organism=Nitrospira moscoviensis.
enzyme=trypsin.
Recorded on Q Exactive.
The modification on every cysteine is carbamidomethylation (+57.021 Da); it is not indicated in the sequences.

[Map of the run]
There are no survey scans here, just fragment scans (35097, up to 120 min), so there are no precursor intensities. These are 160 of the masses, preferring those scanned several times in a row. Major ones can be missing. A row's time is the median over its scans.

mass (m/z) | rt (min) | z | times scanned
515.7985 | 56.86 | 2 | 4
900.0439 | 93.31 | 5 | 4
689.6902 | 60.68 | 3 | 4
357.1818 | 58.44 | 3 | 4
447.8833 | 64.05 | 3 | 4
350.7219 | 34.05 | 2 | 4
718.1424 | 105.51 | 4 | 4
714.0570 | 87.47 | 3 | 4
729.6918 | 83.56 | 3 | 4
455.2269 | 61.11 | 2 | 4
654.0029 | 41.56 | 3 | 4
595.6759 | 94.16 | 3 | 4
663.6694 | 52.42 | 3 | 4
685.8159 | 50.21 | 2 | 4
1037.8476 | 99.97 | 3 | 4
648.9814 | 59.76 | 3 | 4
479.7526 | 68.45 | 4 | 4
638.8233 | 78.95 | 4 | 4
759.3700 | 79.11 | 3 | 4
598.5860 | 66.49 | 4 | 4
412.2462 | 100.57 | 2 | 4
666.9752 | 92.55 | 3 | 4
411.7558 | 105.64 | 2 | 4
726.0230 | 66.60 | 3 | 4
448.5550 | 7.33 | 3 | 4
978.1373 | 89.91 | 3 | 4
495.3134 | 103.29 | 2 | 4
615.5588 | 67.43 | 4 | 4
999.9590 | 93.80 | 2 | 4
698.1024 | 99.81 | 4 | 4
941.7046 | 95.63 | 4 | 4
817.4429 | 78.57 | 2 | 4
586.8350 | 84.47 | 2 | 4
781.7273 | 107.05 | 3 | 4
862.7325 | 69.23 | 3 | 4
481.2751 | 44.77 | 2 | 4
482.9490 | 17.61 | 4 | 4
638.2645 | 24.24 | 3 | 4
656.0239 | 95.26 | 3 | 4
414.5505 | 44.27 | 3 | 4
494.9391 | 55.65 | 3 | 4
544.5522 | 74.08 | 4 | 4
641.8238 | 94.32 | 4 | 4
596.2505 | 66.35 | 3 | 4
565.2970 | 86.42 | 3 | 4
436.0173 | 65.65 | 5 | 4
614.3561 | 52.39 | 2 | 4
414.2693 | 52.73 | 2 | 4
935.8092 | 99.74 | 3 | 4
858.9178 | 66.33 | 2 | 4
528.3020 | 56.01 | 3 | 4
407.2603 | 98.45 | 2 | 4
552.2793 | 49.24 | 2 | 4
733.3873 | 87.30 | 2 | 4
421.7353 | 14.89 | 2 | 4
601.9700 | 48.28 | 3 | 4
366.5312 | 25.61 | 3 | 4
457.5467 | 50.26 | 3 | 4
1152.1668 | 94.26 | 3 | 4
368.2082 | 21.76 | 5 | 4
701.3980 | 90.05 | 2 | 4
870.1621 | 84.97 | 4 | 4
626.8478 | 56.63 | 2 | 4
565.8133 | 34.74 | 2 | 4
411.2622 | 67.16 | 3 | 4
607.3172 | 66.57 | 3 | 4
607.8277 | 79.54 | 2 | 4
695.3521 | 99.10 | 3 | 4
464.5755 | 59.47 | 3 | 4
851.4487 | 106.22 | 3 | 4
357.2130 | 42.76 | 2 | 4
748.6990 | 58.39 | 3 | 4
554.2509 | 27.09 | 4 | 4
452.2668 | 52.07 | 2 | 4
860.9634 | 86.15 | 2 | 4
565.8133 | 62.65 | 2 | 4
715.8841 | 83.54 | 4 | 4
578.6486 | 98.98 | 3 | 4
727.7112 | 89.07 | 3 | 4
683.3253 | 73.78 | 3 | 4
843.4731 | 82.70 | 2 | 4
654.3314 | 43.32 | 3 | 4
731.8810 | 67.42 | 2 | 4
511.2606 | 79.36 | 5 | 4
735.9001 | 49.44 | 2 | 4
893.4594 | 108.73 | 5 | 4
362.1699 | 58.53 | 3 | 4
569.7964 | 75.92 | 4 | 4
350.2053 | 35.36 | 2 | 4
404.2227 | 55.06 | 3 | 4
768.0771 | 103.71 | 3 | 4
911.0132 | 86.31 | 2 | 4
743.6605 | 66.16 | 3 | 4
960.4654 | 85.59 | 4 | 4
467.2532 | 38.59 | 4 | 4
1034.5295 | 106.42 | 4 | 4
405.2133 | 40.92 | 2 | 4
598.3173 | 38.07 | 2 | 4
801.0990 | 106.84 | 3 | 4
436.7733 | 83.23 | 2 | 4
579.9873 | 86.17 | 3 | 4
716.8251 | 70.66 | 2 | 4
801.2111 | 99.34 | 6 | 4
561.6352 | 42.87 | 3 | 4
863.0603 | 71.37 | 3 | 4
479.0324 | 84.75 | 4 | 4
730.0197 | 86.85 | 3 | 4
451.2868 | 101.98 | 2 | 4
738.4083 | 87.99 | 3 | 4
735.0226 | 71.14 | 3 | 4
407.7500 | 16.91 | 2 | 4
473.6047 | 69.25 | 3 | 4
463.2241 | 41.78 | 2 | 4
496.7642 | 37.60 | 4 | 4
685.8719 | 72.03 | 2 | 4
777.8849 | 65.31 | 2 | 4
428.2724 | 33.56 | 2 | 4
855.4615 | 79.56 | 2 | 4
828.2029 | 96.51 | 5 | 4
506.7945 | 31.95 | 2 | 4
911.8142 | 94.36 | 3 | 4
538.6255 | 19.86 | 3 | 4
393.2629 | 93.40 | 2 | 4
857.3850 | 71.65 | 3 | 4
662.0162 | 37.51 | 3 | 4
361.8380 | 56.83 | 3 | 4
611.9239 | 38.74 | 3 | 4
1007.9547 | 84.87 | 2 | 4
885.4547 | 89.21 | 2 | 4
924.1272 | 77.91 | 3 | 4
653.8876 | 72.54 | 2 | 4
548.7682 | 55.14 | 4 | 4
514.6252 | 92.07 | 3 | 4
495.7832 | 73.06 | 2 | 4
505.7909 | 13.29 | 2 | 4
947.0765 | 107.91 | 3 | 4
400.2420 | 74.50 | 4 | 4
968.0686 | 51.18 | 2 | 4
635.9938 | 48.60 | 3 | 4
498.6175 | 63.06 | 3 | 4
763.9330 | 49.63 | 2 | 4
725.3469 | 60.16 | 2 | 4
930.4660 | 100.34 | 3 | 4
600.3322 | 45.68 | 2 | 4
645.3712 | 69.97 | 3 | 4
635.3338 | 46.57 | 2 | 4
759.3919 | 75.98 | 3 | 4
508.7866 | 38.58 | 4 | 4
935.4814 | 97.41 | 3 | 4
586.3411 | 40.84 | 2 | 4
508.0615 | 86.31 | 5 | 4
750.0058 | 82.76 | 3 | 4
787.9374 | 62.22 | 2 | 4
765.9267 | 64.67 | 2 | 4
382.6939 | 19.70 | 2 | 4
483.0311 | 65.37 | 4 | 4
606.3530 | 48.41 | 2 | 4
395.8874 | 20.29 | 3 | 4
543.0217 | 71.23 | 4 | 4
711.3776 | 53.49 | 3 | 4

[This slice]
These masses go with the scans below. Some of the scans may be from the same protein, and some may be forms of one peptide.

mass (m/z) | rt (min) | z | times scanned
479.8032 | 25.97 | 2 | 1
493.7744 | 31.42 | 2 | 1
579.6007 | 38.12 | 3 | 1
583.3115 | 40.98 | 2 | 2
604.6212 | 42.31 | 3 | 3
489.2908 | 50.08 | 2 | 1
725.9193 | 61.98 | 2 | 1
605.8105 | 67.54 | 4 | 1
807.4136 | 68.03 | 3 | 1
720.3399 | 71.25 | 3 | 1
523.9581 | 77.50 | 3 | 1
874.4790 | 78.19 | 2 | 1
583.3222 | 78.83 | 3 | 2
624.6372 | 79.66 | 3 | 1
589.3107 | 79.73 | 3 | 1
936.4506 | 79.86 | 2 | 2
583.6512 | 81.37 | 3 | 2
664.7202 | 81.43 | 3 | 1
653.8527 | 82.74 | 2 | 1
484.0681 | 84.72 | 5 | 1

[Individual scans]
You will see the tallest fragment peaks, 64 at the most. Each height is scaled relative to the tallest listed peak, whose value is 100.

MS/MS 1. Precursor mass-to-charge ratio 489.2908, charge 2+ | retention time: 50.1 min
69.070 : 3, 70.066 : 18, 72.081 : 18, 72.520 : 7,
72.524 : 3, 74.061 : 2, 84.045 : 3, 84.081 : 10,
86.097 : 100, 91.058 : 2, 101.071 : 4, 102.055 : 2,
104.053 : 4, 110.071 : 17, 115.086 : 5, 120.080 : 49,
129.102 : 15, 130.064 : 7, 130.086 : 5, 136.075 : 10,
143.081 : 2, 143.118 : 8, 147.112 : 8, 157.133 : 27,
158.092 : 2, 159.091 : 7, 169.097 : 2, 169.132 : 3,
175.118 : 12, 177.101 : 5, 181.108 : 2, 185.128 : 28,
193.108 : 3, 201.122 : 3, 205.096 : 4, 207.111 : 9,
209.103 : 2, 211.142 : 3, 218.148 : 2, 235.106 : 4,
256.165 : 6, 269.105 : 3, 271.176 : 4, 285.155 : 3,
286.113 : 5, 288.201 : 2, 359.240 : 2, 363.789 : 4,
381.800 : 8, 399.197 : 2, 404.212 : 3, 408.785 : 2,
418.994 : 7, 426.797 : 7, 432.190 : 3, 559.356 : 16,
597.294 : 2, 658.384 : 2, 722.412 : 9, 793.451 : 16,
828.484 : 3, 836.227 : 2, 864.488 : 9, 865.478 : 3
Proposed sequence: LAAYASLIR, 99%
Protein: HEAT repeat domain-containing protein (NITMOv2_3656, A0A0K2GGG0)
Peak identities:
86.097 Imm-L/I
185.128 b2
157.133 a2
559.356 y5
793.451 y7
175.118 y1
136.075 Imm-Y
864.488 y8
207.111 int. AY-CO
722.412 y6
256.165 b3
115.086 int. AA-CO
271.176 y2-NH3
235.106 int. AY
201.122 int. SL
143.081 int. AA
288.201 y2
158.092 y1-NH3

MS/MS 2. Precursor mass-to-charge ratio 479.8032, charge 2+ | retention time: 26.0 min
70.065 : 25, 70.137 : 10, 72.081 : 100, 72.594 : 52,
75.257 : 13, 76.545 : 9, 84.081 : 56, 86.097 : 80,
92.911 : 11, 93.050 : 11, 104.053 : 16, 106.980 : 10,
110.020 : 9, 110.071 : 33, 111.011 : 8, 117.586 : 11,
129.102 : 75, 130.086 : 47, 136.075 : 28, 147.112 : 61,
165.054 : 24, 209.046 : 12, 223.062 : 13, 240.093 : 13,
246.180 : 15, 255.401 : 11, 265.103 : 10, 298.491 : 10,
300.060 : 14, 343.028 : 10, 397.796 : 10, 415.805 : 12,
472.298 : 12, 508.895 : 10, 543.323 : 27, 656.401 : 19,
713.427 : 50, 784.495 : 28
Proposed sequence: RLSSVLGVK, 80%
Protein: tRNA pseudouridine synthase D (truD, A0A0K2G7H7), if the peptide is right
Peak identities:
72.081 Imm-V
86.097 Imm-L/I
129.102 y1-H2O
147.112 y1
84.081 Imm-K-NH3
713.427 b7
130.086 y1-NH3
784.495 y8-H2O
543.323 b5
656.401 b6
246.180 y2

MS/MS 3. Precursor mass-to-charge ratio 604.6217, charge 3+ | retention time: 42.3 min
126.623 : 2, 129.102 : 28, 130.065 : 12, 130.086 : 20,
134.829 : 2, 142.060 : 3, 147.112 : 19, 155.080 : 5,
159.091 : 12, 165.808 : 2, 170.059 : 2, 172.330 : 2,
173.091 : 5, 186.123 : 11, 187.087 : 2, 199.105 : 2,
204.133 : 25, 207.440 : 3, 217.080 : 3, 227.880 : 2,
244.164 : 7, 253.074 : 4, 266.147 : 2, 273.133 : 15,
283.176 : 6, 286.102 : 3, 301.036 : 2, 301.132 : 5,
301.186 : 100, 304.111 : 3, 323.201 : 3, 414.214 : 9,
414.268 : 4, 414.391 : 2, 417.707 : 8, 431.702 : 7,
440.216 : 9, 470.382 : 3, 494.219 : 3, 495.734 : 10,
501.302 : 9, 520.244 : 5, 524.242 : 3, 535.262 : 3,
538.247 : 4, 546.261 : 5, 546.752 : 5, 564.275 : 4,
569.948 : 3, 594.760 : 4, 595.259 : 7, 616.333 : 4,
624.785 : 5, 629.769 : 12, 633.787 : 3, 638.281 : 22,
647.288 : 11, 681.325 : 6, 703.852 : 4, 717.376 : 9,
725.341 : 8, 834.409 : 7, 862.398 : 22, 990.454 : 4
Proposed sequence: LTSSPGYDAEATISPDGK isolated at M+3, 70%
Protein: TolB protein (NITMOv2_4438, A0A0K2GJK9), if the peptide is right
Peak identities:
129.102 y1-H2O
204.133 y2
130.086 y1-NH3
147.112 y1
186.123 y2-H2O
717.376 y7
624.785 y12-H2O++
616.333 y6
633.787 y12++

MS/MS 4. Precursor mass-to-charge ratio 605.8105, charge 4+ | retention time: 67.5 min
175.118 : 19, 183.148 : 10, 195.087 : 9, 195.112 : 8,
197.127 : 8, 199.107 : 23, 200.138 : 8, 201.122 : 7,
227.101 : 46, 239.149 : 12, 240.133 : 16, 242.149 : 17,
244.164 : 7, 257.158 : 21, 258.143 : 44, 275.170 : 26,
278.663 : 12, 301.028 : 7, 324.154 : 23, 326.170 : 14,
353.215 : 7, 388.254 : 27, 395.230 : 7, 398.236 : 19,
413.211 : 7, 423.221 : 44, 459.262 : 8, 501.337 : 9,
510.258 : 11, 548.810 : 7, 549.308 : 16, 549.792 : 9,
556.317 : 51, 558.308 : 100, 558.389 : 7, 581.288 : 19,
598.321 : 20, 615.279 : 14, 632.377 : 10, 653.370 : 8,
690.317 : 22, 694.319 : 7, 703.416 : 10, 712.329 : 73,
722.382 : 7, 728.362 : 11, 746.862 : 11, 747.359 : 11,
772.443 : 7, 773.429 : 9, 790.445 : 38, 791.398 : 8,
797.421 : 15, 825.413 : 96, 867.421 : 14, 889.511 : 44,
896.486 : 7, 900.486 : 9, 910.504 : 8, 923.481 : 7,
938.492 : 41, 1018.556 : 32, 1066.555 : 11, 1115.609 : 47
Proposed sequence: HGDGAVTDRPEPFLTASIPGIGGR, 90%
Protein: tRNA pseudouridine synthase D (truD, A0A0K2G7H7)
Peak identities:
556.317 y6
1018.556 y20-H2O++
690.317 b13++
175.118 y1
867.421 b17-H2O++
278.663 y6++
747.359 b14++ 13C
746.862 b14++
195.087 b2
459.262 y5
910.504 y10-H2O

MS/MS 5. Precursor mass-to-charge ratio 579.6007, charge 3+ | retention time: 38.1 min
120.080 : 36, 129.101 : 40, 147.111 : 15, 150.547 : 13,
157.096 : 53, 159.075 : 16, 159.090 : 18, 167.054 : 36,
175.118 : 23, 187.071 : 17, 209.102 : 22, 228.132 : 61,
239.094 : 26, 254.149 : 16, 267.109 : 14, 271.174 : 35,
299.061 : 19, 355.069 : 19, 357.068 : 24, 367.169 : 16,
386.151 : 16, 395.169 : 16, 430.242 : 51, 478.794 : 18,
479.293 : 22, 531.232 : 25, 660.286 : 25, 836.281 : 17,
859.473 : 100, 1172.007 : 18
Proposed sequence: DAAHWVIFHEHCSK, 90%
Protein: SnoaL-like domain-containing protein (NITMOv2_4337, A0A0K2GIC2)
Peak identities:
129.101 y1-H2O
120.080 Imm-F
660.286 y5
531.232 y4
159.090 Imm-W
187.071 b2
159.075 a2
367.169 a4
395.169 b4
147.111 y1

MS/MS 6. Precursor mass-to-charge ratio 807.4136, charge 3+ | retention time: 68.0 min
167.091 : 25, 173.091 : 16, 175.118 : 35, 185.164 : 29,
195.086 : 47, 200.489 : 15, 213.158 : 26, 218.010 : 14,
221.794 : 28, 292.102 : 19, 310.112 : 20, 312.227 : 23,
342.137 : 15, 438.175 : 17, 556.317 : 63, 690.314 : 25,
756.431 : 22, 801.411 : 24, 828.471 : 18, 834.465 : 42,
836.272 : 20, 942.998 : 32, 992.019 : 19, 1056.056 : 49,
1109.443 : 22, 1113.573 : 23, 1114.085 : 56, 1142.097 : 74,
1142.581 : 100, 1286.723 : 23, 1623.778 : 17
Same neutral mass as scan 4, in a different charge state and at about the same time. Shared peaks include that scan's b2, b13++, y1 and y6.
Proposed sequence: HGDGAVTDRPEPFLTASIPGIGGR, 90%
Protein: tRNA pseudouridine synthase D (truD, A0A0K2G7H7)
Peak identities:
1142.097 y23++
556.317 y6
1056.056 y21++
195.086 b2
834.465 y16++
175.118 y1
167.091 a2
690.314 b13++
801.411 parent-H2O+++
1113.573 y22++
756.431 y8
310.112 b3
292.102 b3-H2O
992.019 y19++
438.175 b5
173.091 int. TA

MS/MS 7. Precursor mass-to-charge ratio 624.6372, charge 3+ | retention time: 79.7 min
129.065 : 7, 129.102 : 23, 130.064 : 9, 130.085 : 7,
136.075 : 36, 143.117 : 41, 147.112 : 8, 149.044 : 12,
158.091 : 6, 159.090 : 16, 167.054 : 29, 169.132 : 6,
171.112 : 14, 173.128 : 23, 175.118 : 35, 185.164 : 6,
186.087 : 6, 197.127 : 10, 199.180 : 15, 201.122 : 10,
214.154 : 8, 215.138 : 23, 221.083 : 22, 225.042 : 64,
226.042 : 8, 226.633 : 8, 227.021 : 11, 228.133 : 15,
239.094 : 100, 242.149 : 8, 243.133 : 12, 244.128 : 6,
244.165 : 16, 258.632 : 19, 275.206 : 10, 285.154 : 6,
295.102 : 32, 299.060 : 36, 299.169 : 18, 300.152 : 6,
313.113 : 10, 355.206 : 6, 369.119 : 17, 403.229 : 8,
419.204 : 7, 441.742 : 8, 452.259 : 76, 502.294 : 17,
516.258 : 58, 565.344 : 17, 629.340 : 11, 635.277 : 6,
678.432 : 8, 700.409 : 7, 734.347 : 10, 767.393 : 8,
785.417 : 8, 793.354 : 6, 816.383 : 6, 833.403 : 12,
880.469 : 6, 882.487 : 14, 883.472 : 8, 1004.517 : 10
Proposed sequence: TVSCTYVGDFLIPPM[Oxidation]R, 90%
Protein: Uncharacterized protein (NITMOv2_4189, A0A0K2GI85)
Peak identities:
452.259 y4-CH4SO
516.258 y4
136.075 Imm-Y
175.118 y1
173.128 a2
258.632 y4++
565.344 y5-CH4SO
629.340 y5
1004.517 y8
201.122 b2
226.633 y4-CH4SO++
419.204 y3
793.354 b7-H2O
158.091 y1-NH3
355.206 y3-CH4SO

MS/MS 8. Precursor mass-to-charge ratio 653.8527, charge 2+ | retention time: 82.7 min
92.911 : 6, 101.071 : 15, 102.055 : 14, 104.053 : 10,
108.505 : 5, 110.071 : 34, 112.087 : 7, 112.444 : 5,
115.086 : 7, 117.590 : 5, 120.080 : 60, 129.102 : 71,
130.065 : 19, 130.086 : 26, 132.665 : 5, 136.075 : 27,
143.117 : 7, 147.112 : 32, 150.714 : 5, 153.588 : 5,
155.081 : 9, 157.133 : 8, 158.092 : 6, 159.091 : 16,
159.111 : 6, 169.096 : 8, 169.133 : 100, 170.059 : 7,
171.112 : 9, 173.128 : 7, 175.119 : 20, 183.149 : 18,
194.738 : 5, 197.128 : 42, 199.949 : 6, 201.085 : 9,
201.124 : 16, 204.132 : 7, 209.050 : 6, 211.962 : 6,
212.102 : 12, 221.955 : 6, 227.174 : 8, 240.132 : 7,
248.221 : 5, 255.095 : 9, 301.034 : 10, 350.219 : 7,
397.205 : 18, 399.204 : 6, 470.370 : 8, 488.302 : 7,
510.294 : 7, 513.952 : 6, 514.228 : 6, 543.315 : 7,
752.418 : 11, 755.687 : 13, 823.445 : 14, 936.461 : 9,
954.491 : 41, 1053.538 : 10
Proposed sequence: GVPVMAELLSYK, 99%
Protein: HEAT repeat domain-containing protein (NITMOv2_3656, A0A0K2GGG0)
Peak identities:
129.102 a2
954.491 y8
147.112 y1
136.075 Imm-Y
130.086 y1-NH3
397.205 y3
823.445 y7
102.055 Imm-E
752.418 y6
104.053 Imm-M
510.294 y4
399.204 int. PVMA

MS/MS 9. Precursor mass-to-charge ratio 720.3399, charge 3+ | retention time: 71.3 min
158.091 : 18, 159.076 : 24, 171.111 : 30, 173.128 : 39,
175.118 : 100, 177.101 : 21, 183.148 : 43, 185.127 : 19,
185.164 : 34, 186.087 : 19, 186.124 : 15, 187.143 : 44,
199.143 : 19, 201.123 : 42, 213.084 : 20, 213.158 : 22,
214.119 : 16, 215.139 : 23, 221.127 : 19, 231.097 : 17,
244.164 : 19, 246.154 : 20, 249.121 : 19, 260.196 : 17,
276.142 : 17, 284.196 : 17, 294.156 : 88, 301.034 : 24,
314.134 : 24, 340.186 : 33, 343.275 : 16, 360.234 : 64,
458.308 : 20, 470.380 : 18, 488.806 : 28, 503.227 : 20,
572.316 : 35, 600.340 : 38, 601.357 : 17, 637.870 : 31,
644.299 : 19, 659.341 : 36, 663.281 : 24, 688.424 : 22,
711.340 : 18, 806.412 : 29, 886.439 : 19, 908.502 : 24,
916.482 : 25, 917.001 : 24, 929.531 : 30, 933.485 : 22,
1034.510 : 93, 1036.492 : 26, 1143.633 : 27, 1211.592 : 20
Proposed sequence: LTTEGQFNSFPMFSPDGKR, 90%
Protein: TolB protein (NITMOv2_4438, A0A0K2GJK9)
Peak identities:
175.118 y1
1034.510 y9
360.234 y3
187.143 a2
659.341 y6
572.316 y5
806.412 y7
215.139 b2
158.091 y1-NH3

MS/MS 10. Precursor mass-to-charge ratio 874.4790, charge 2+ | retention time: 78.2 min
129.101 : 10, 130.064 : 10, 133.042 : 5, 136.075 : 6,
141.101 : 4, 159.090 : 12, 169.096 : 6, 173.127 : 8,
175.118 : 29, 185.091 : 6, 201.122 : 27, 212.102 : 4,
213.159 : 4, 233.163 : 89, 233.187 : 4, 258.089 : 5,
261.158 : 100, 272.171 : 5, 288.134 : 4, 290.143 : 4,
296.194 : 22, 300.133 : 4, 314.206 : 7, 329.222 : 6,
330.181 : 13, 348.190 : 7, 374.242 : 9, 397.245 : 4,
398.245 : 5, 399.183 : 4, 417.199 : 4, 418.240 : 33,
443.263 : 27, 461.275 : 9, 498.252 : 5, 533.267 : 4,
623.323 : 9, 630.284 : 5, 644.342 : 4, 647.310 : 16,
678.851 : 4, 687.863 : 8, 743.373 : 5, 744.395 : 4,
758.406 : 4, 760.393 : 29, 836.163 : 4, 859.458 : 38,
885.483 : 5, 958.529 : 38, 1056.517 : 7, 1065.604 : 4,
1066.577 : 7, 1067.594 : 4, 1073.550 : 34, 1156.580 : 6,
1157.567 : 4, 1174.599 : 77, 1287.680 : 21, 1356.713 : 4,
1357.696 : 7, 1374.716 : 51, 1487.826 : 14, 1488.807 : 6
Proposed sequence: LFISLTDVVINDKDR, 99%
Protein: Uncharacterized protein (NITMOv2_4189, A0A0K2GI85)
Peak identities:
261.158 b2
233.163 a2
1174.599 y10
1374.716 y12
958.529 y8
859.458 y7
1073.550 y9
418.240 y3
175.118 y1
760.393 y6
443.263 b4-H2O
201.122 int. IS
296.194 int. ISL-H2O
1287.680 y11
647.310 y5
330.181 int. FIS-H2O
461.275 b4
374.242 b3
173.127 int. IS-CO
687.863 y12++
1357.696 y12-NH3
314.206 int. ISL
348.190 int. FIS
1056.517 y9-NH3
1156.580 y10-H2O
630.284 y5-NH3
743.373 y6-NH3
533.267 y4
678.851 y12-H2O++
213.159 int. VI
744.395 y13++
644.342 y11++
1356.713 y12-H2O
417.199 int. SLTD
1157.567 y10-NH3
290.143 y2

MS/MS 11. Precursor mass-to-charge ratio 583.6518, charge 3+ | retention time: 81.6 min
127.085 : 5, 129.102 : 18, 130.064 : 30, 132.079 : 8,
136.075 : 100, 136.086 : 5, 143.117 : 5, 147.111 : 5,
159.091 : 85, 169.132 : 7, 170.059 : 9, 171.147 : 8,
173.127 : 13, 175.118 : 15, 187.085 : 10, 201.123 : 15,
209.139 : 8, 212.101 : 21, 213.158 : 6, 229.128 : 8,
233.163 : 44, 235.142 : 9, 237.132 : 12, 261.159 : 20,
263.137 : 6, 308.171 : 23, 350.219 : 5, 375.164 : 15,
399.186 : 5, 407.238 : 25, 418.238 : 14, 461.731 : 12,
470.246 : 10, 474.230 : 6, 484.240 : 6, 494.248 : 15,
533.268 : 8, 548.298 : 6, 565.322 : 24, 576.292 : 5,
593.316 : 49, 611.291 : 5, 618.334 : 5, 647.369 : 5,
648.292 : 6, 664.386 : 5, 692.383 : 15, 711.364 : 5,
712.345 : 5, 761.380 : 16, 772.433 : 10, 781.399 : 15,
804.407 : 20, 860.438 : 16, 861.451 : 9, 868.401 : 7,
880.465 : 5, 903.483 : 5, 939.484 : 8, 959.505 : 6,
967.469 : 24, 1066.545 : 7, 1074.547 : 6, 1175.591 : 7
Against scan 10, this peptide measures about 0.99 Da heavier. Recurring here: that scan's b2, y1, y3 and y4. Moved by the same mass: scan 10's y5 to 648.292, y6 to 761.380, y7 to 860.438, y8 to 959.505, y9 to 1074.547.
Proposed sequence: LFISLTDVVIN[Deamidated]DKDR, 99%
Protein: Uncharacterized protein (NITMOv2_4189, A0A0K2GI85)
Peak identities:
233.163 a2
261.159 b2
860.438 y7
761.380 y6
175.118 y1
418.238 y3
772.433 b7-H2O
533.268 y4
1175.591 y10
648.292 y5
959.505 y8
1074.547 y9

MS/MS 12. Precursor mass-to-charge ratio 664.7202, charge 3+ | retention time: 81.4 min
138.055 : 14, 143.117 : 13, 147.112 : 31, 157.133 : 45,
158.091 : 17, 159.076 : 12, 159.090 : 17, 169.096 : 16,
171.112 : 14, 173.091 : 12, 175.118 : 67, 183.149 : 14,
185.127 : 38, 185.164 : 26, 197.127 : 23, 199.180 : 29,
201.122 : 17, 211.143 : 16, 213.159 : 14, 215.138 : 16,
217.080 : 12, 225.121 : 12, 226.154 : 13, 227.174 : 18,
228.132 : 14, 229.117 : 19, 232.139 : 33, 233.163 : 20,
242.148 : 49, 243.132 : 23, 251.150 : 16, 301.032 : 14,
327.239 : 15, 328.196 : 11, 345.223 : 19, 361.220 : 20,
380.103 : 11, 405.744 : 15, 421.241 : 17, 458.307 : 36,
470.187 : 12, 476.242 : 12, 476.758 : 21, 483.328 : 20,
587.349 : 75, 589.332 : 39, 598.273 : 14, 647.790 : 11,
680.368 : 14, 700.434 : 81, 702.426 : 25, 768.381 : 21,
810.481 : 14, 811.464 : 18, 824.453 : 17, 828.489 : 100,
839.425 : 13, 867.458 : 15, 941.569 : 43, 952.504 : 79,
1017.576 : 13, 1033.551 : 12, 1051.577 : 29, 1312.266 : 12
Proposed sequence: LAGLKPDEQVLQIEILGR, 99%
Protein: tRNA pseudouridine synthase D (truD, A0A0K2G7H7)
Peak identities:
828.489 y7
700.434 y6
952.504 b9
587.349 y5
175.118 y1
242.148 b3
157.133 a2
941.569 y8
185.127 b2
458.307 y4
232.139 y2
1051.577 b10
199.180 int. IL-CO
185.164 int. VL-CO
243.132 int. IE
476.758 b9++
233.163 b5-H2O++
483.328 b5
345.223 y3
811.464 y7-NH3
227.174 int. IL
158.091 y1-NH3
824.453 b8
215.138 int. IE-CO
405.744 y7-H2O++
171.112 int. GL
228.132 int. QV
810.481 y7-H2O
213.159 int. VL
226.154 int. KP
143.117 int. GL-CO
1033.551 b10-H2O
225.121 int. IE-H2O
470.187 int. PDEQ
328.196 y3-NH3

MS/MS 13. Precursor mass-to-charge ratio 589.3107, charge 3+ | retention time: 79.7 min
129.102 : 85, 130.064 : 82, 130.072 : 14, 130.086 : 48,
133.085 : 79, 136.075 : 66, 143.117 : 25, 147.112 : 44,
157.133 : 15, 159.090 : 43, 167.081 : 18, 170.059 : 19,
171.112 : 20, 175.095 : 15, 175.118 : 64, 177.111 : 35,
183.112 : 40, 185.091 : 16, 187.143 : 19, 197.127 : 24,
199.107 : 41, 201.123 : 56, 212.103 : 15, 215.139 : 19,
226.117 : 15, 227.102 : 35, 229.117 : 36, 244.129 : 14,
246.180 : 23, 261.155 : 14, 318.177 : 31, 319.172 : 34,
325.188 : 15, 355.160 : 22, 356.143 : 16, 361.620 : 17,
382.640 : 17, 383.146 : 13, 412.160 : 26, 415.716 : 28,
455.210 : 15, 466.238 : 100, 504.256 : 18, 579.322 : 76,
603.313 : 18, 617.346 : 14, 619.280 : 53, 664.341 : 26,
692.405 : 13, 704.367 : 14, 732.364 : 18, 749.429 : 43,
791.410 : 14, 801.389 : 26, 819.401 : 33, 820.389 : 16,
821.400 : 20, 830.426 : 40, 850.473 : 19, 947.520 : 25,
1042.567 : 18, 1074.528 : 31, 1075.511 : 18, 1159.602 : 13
Proposed sequence: ADRFEISPTGILFGSR, 99%
Protein: tRNA pseudouridine synthase D (truD, A0A0K2G7H7)
Peak identities:
466.238 y4
579.322 y5
175.118 y1
619.280 b5
749.429 y7
319.172 y3
819.401 b7
801.389 b7-H2O
947.520 y9
850.473 y8
732.364 b6
704.367 a6
692.405 y6

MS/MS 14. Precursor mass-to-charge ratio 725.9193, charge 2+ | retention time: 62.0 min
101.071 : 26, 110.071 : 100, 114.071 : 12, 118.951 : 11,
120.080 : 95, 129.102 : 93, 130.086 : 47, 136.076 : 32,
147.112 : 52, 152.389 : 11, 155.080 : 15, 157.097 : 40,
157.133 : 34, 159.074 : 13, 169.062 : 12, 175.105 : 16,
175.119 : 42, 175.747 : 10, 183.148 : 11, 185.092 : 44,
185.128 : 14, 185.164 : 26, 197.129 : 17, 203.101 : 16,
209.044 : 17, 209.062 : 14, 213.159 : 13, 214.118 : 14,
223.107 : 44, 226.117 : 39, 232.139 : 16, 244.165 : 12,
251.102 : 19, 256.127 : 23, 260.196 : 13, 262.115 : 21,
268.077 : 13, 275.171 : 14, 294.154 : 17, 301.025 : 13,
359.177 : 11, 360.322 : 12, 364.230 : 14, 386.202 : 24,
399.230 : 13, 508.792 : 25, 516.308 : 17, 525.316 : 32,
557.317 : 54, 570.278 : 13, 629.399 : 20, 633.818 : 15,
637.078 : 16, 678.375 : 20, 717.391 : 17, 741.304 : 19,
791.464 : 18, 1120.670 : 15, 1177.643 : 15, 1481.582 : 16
Proposed sequence: TTAGGALLHILQQK, 90%
Protein: HEAT repeat domain-containing protein (NITMOv2_3656, A0A0K2GGG0)
Peak identities:
110.071 Imm-H
129.102 y1-H2O
147.112 y1
130.086 y1-NH3
185.092 b2-H2O
101.071 Imm-Q
386.202 y3-NH3
256.127 b3-H2O
629.399 y5
516.308 y4
717.391 parent-NH3++
203.101 b2
175.105 a2
1120.670 y10
275.171 y2
364.230 int. LLH

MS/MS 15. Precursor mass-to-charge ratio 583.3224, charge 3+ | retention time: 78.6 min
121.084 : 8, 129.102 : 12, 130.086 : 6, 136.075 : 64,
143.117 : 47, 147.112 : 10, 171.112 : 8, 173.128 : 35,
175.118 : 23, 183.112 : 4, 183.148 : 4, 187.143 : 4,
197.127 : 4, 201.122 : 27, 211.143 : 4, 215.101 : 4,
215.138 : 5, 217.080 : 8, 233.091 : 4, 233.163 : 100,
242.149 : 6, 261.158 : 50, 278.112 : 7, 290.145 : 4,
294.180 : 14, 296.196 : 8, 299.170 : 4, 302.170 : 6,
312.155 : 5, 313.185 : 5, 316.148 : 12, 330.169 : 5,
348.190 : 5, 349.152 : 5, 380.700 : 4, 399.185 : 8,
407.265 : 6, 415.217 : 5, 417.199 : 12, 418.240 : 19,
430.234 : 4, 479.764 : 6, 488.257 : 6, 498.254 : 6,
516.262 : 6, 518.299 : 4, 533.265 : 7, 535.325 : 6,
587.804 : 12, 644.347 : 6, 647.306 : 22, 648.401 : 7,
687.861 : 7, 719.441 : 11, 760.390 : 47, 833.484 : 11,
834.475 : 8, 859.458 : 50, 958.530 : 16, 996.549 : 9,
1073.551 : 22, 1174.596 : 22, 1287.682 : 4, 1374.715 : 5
Same neutral mass as scan 10, in a different charge state and at about the same time. The peaks in common include scan 10's y7, y8, y9, y10, y11, y11++, y12 and y12++.
Proposed sequence: LFISLTDVVINDKDR, 99%
Protein: Uncharacterized protein (NITMOv2_4189, A0A0K2GI85)
Peak identities:
233.163 a2
859.458 y7
261.158 b2
760.390 y6
173.128 int. IS-CO
201.122 int. IS
175.118 y1
1073.551 y9
647.306 y5
1174.596 y10
418.240 y3
958.530 y8
587.804 y10++
417.199 int. SLTD
316.148 int. TDV
217.080 int. TD
533.265 y4
687.861 y12++
302.170 int. SLT
479.764 y8++
644.347 y11++
1374.715 y12
415.217 int. TDVV
215.138 int. LT
348.190 int. FIS
290.145 y2
430.234 y7++
197.127 int. LT-H2O
380.700 y6++
183.112 int. IS-H2O
1287.682 y11
187.143 int. LT-CO
215.101 int. DV

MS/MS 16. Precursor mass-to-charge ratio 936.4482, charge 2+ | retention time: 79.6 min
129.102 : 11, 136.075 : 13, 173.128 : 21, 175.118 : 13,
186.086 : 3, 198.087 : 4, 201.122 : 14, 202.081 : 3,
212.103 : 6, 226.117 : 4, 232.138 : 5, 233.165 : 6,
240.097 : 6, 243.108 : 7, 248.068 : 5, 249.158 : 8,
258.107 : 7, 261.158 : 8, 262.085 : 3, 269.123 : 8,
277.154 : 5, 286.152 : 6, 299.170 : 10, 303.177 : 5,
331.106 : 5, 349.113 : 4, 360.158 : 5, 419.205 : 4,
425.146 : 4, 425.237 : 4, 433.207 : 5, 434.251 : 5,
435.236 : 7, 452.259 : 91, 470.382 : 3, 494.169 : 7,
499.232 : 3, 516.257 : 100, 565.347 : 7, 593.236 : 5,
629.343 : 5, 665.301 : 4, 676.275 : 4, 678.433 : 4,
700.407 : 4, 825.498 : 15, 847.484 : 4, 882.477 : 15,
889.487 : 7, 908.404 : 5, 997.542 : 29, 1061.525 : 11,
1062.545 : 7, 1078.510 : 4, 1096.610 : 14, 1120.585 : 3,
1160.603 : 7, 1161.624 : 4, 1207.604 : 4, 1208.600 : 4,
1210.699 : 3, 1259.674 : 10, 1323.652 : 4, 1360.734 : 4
The same neutral mass as scan 7, in a different charge state and at about the same time. Recurring here: that scan's b2, y1, y3, y4 and y5.
Proposed sequence: TVSCTYVGDFLIPPM[Oxidation]R, 99%
Protein: Uncharacterized protein (NITMOv2_4189, A0A0K2GI85)
Peak identities:
516.257 y4
452.259 y4-CH4SO
997.542 y9-CH4SO
173.128 a2
201.122 b2
1096.610 y10-CH4SO
136.075 Imm-Y
175.118 y1
1061.525 y9
1259.674 y11-CH4SO
889.487 y7
1160.603 y10
433.207 int. GDFL
629.343 y5
331.106 int. SCT-H2O
419.205 y3
425.146 int. CTY
1323.652 y11
349.113 int. SCT
499.232 y4-NH3

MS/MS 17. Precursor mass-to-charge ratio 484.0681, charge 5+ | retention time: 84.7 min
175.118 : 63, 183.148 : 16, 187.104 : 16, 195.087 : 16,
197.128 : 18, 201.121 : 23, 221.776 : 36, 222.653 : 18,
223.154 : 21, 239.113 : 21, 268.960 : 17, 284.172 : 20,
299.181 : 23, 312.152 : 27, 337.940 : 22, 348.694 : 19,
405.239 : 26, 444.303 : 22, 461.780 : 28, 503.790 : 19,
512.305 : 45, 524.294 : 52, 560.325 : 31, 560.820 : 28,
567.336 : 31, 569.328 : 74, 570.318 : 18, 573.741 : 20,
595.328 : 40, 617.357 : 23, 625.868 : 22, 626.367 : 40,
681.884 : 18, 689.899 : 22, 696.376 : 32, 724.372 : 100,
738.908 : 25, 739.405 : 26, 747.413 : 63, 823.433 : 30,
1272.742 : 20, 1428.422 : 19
Proposed sequence: unidentified
Seems to contain ions of: AARPAGAEVVDQLNTLIHDIRR [z=5] - y1 175.118, b3 299.181, y3 444.303, b6 524.294, b7 595.328, b8 724.372

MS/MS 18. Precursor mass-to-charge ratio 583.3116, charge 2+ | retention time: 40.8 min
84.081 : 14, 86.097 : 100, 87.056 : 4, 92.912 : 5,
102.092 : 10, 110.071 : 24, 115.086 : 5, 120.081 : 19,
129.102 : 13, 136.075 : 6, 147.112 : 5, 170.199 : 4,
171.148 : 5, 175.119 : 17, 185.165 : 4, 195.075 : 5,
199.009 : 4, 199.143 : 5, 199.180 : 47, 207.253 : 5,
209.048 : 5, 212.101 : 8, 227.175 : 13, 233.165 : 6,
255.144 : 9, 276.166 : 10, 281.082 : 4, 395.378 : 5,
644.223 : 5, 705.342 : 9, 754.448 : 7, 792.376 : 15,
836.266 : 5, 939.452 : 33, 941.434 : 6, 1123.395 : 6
Proposed sequence: IIFSSNVETR, 99%
Protein: TolB protein (NITMOv2_4438, A0A0K2GJK9)
Peak identities:
86.097 Imm-L/I
199.180 a2
939.452 y8
120.081 Imm-F
175.119 y1
792.376 y7
227.175 b2
276.166 y2
705.342 y6
87.056 Imm-N

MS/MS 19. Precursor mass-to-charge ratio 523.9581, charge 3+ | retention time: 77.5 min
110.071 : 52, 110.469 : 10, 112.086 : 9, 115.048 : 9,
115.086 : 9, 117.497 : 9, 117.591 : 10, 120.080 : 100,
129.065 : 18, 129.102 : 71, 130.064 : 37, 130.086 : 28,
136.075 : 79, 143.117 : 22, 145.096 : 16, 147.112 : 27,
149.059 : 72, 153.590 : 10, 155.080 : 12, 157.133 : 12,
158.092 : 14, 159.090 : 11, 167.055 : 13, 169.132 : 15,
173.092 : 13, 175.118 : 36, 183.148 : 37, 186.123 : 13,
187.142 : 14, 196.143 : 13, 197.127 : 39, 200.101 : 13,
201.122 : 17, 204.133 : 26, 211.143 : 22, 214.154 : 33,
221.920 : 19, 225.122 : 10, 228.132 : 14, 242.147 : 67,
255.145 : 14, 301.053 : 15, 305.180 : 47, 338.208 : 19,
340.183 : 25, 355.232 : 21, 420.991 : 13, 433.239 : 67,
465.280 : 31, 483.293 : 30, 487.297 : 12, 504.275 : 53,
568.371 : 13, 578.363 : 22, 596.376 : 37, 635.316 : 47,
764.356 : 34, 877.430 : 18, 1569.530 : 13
Proposed sequence: QIIQLPLEMAGATGK, 99%
Protein: Small ribosomal subunit protein uS9 (rpsI, A0A0K2GB35)
Peak identities:
129.102 y1-H2O
433.239 y5
242.147 b2
504.275 y6
305.180 y3
635.316 y7
596.376 b5
764.356 y8
214.154 a2
465.280 b4-H2O
483.293 b4
130.086 y1-NH3
147.112 y1
204.133 y2
340.183 int. PLE
578.363 b5-H2O
355.232 b3
338.208 b3-NH3
200.101 int. AGA
186.123 y2-H2O
225.122 b2-NH3

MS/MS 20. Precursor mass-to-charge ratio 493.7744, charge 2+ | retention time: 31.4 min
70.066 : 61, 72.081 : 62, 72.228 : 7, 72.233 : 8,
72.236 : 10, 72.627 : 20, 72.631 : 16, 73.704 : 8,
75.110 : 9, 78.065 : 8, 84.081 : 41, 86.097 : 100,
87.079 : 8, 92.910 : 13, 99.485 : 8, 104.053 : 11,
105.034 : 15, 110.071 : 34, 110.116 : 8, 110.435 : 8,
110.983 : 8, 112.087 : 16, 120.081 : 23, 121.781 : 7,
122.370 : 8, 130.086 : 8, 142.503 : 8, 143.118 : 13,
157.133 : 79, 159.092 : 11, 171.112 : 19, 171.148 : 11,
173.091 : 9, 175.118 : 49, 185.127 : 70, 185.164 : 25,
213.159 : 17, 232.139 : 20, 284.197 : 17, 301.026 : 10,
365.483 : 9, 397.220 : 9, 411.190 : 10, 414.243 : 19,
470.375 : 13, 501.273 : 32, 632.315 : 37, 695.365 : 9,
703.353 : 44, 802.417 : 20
Proposed sequence: ALVAMSPAAR, 99%
Protein: Small ribosomal subunit protein uS9 (rpsI, A0A0K2GB35)
Peak identities:
86.097 Imm-L/I
157.133 a2
185.127 b2
72.081 Imm-V
70.066 Imm-P
175.118 y1
703.353 y7
632.315 y6
501.273 y5
185.164 int. LV-CO
802.417 y8
171.112 int. VA
414.243 y4
213.159 int. LV
284.197 b3
112.087 Imm-R-NH3
143.118 int. VA-CO
104.053 Imm-M
397.220 y4-NH3

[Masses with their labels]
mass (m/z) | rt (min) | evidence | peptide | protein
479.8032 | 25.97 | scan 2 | RLSSVLGVK (uncertain) | truD, if the peptide is right
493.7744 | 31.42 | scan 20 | ALVAMSPAAR | rpsI
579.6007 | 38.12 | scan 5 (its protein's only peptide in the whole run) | DAAHWVIFHEHCSK | SnoaL-like domain-containing protein (A0A0K2GIC2) (rests on one peptide)
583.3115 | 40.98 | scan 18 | IIFSSNVETR | TolB protein (A0A0K2GJK9)
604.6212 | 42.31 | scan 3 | LTSSPGYDAEATISPDGK isolated at M+3 (uncertain) | TolB protein (A0A0K2GJK9), if the peptide is right
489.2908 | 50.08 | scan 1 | LAAYASLIR | HEAT repeat domain-containing protein (A0A0K2GGG0)
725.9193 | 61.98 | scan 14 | TTAGGALLHILQQK | HEAT repeat domain-containing protein (A0A0K2GGG0)
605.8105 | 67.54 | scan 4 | HGDGAVTDRPEPFLTASIPGIGGR | truD
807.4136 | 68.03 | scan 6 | HGDGAVTDRPEPFLTASIPGIGGR | truD
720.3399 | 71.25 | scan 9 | LTTEGQFNSFPMFSPDGKR | TolB protein (A0A0K2GJK9)
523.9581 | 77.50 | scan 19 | QIIQLPLEMAGATGK | rpsI
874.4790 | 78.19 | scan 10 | LFISLTDVVINDKDR | Uncharacterized protein (A0A0K2GI85)
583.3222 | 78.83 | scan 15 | LFISLTDVVINDKDR | Uncharacterized protein (A0A0K2GI85)
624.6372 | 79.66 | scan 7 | TVSCTYVGDFLIPPM[Oxidation]R | Uncharacterized protein (A0A0K2GI85)
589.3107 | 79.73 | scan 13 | ADRFEISPTGILFGSR | truD
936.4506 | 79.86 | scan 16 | TVSCTYVGDFLIPPM[Oxidation]R | Uncharacterized protein (A0A0K2GI85)
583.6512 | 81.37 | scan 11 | LFISLTDVVIN[Deamidated]DKDR | Uncharacterized protein (A0A0K2GI85)
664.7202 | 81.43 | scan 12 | LAGLKPDEQVLQIEILGR | truD
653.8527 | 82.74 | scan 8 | GVPVMAELLSYK | HEAT repeat domain-containing protein (A0A0K2GGG0)
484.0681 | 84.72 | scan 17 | unknown | -

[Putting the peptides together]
- Scans 1, 8 and 14: 3 peptides of HEAT repeat domain-containing protein (NITMOv2_3656, A0A0K2GGG0). These scans cover residues 219-227, 264-275 and 441-454 of its 455 residues.
- Scans 4, 6, 12 and 13: 3 peptides of tRNA pseudouridine synthase D (truD, A0A0K2G7H7). These scans cover residues 10-33, 113-130 and 262-277 of its 362 residues. Scan 2 may belong here too.
- Scans 7, 10, 11, 15 and 16: 2 peptides of Uncharacterized protein (NITMOv2_4189, A0A0K2GI85). These scans cover residues 14-29 and 42-56 of its 73 residues.
- Scans 9 and 18: 2 peptides of TolB protein (NITMOv2_4438, A0A0K2GJK9). These scans cover residues 302-311 and 334-352 of its 376 residues. Scan 3 may belong here too.
- Scans 19 and 20: 2 peptides of Small ribosomal subunit protein uS9 (rpsI, A0A0K2GB35). These scans cover residues 46-60 and 86-95 of its 130 residues.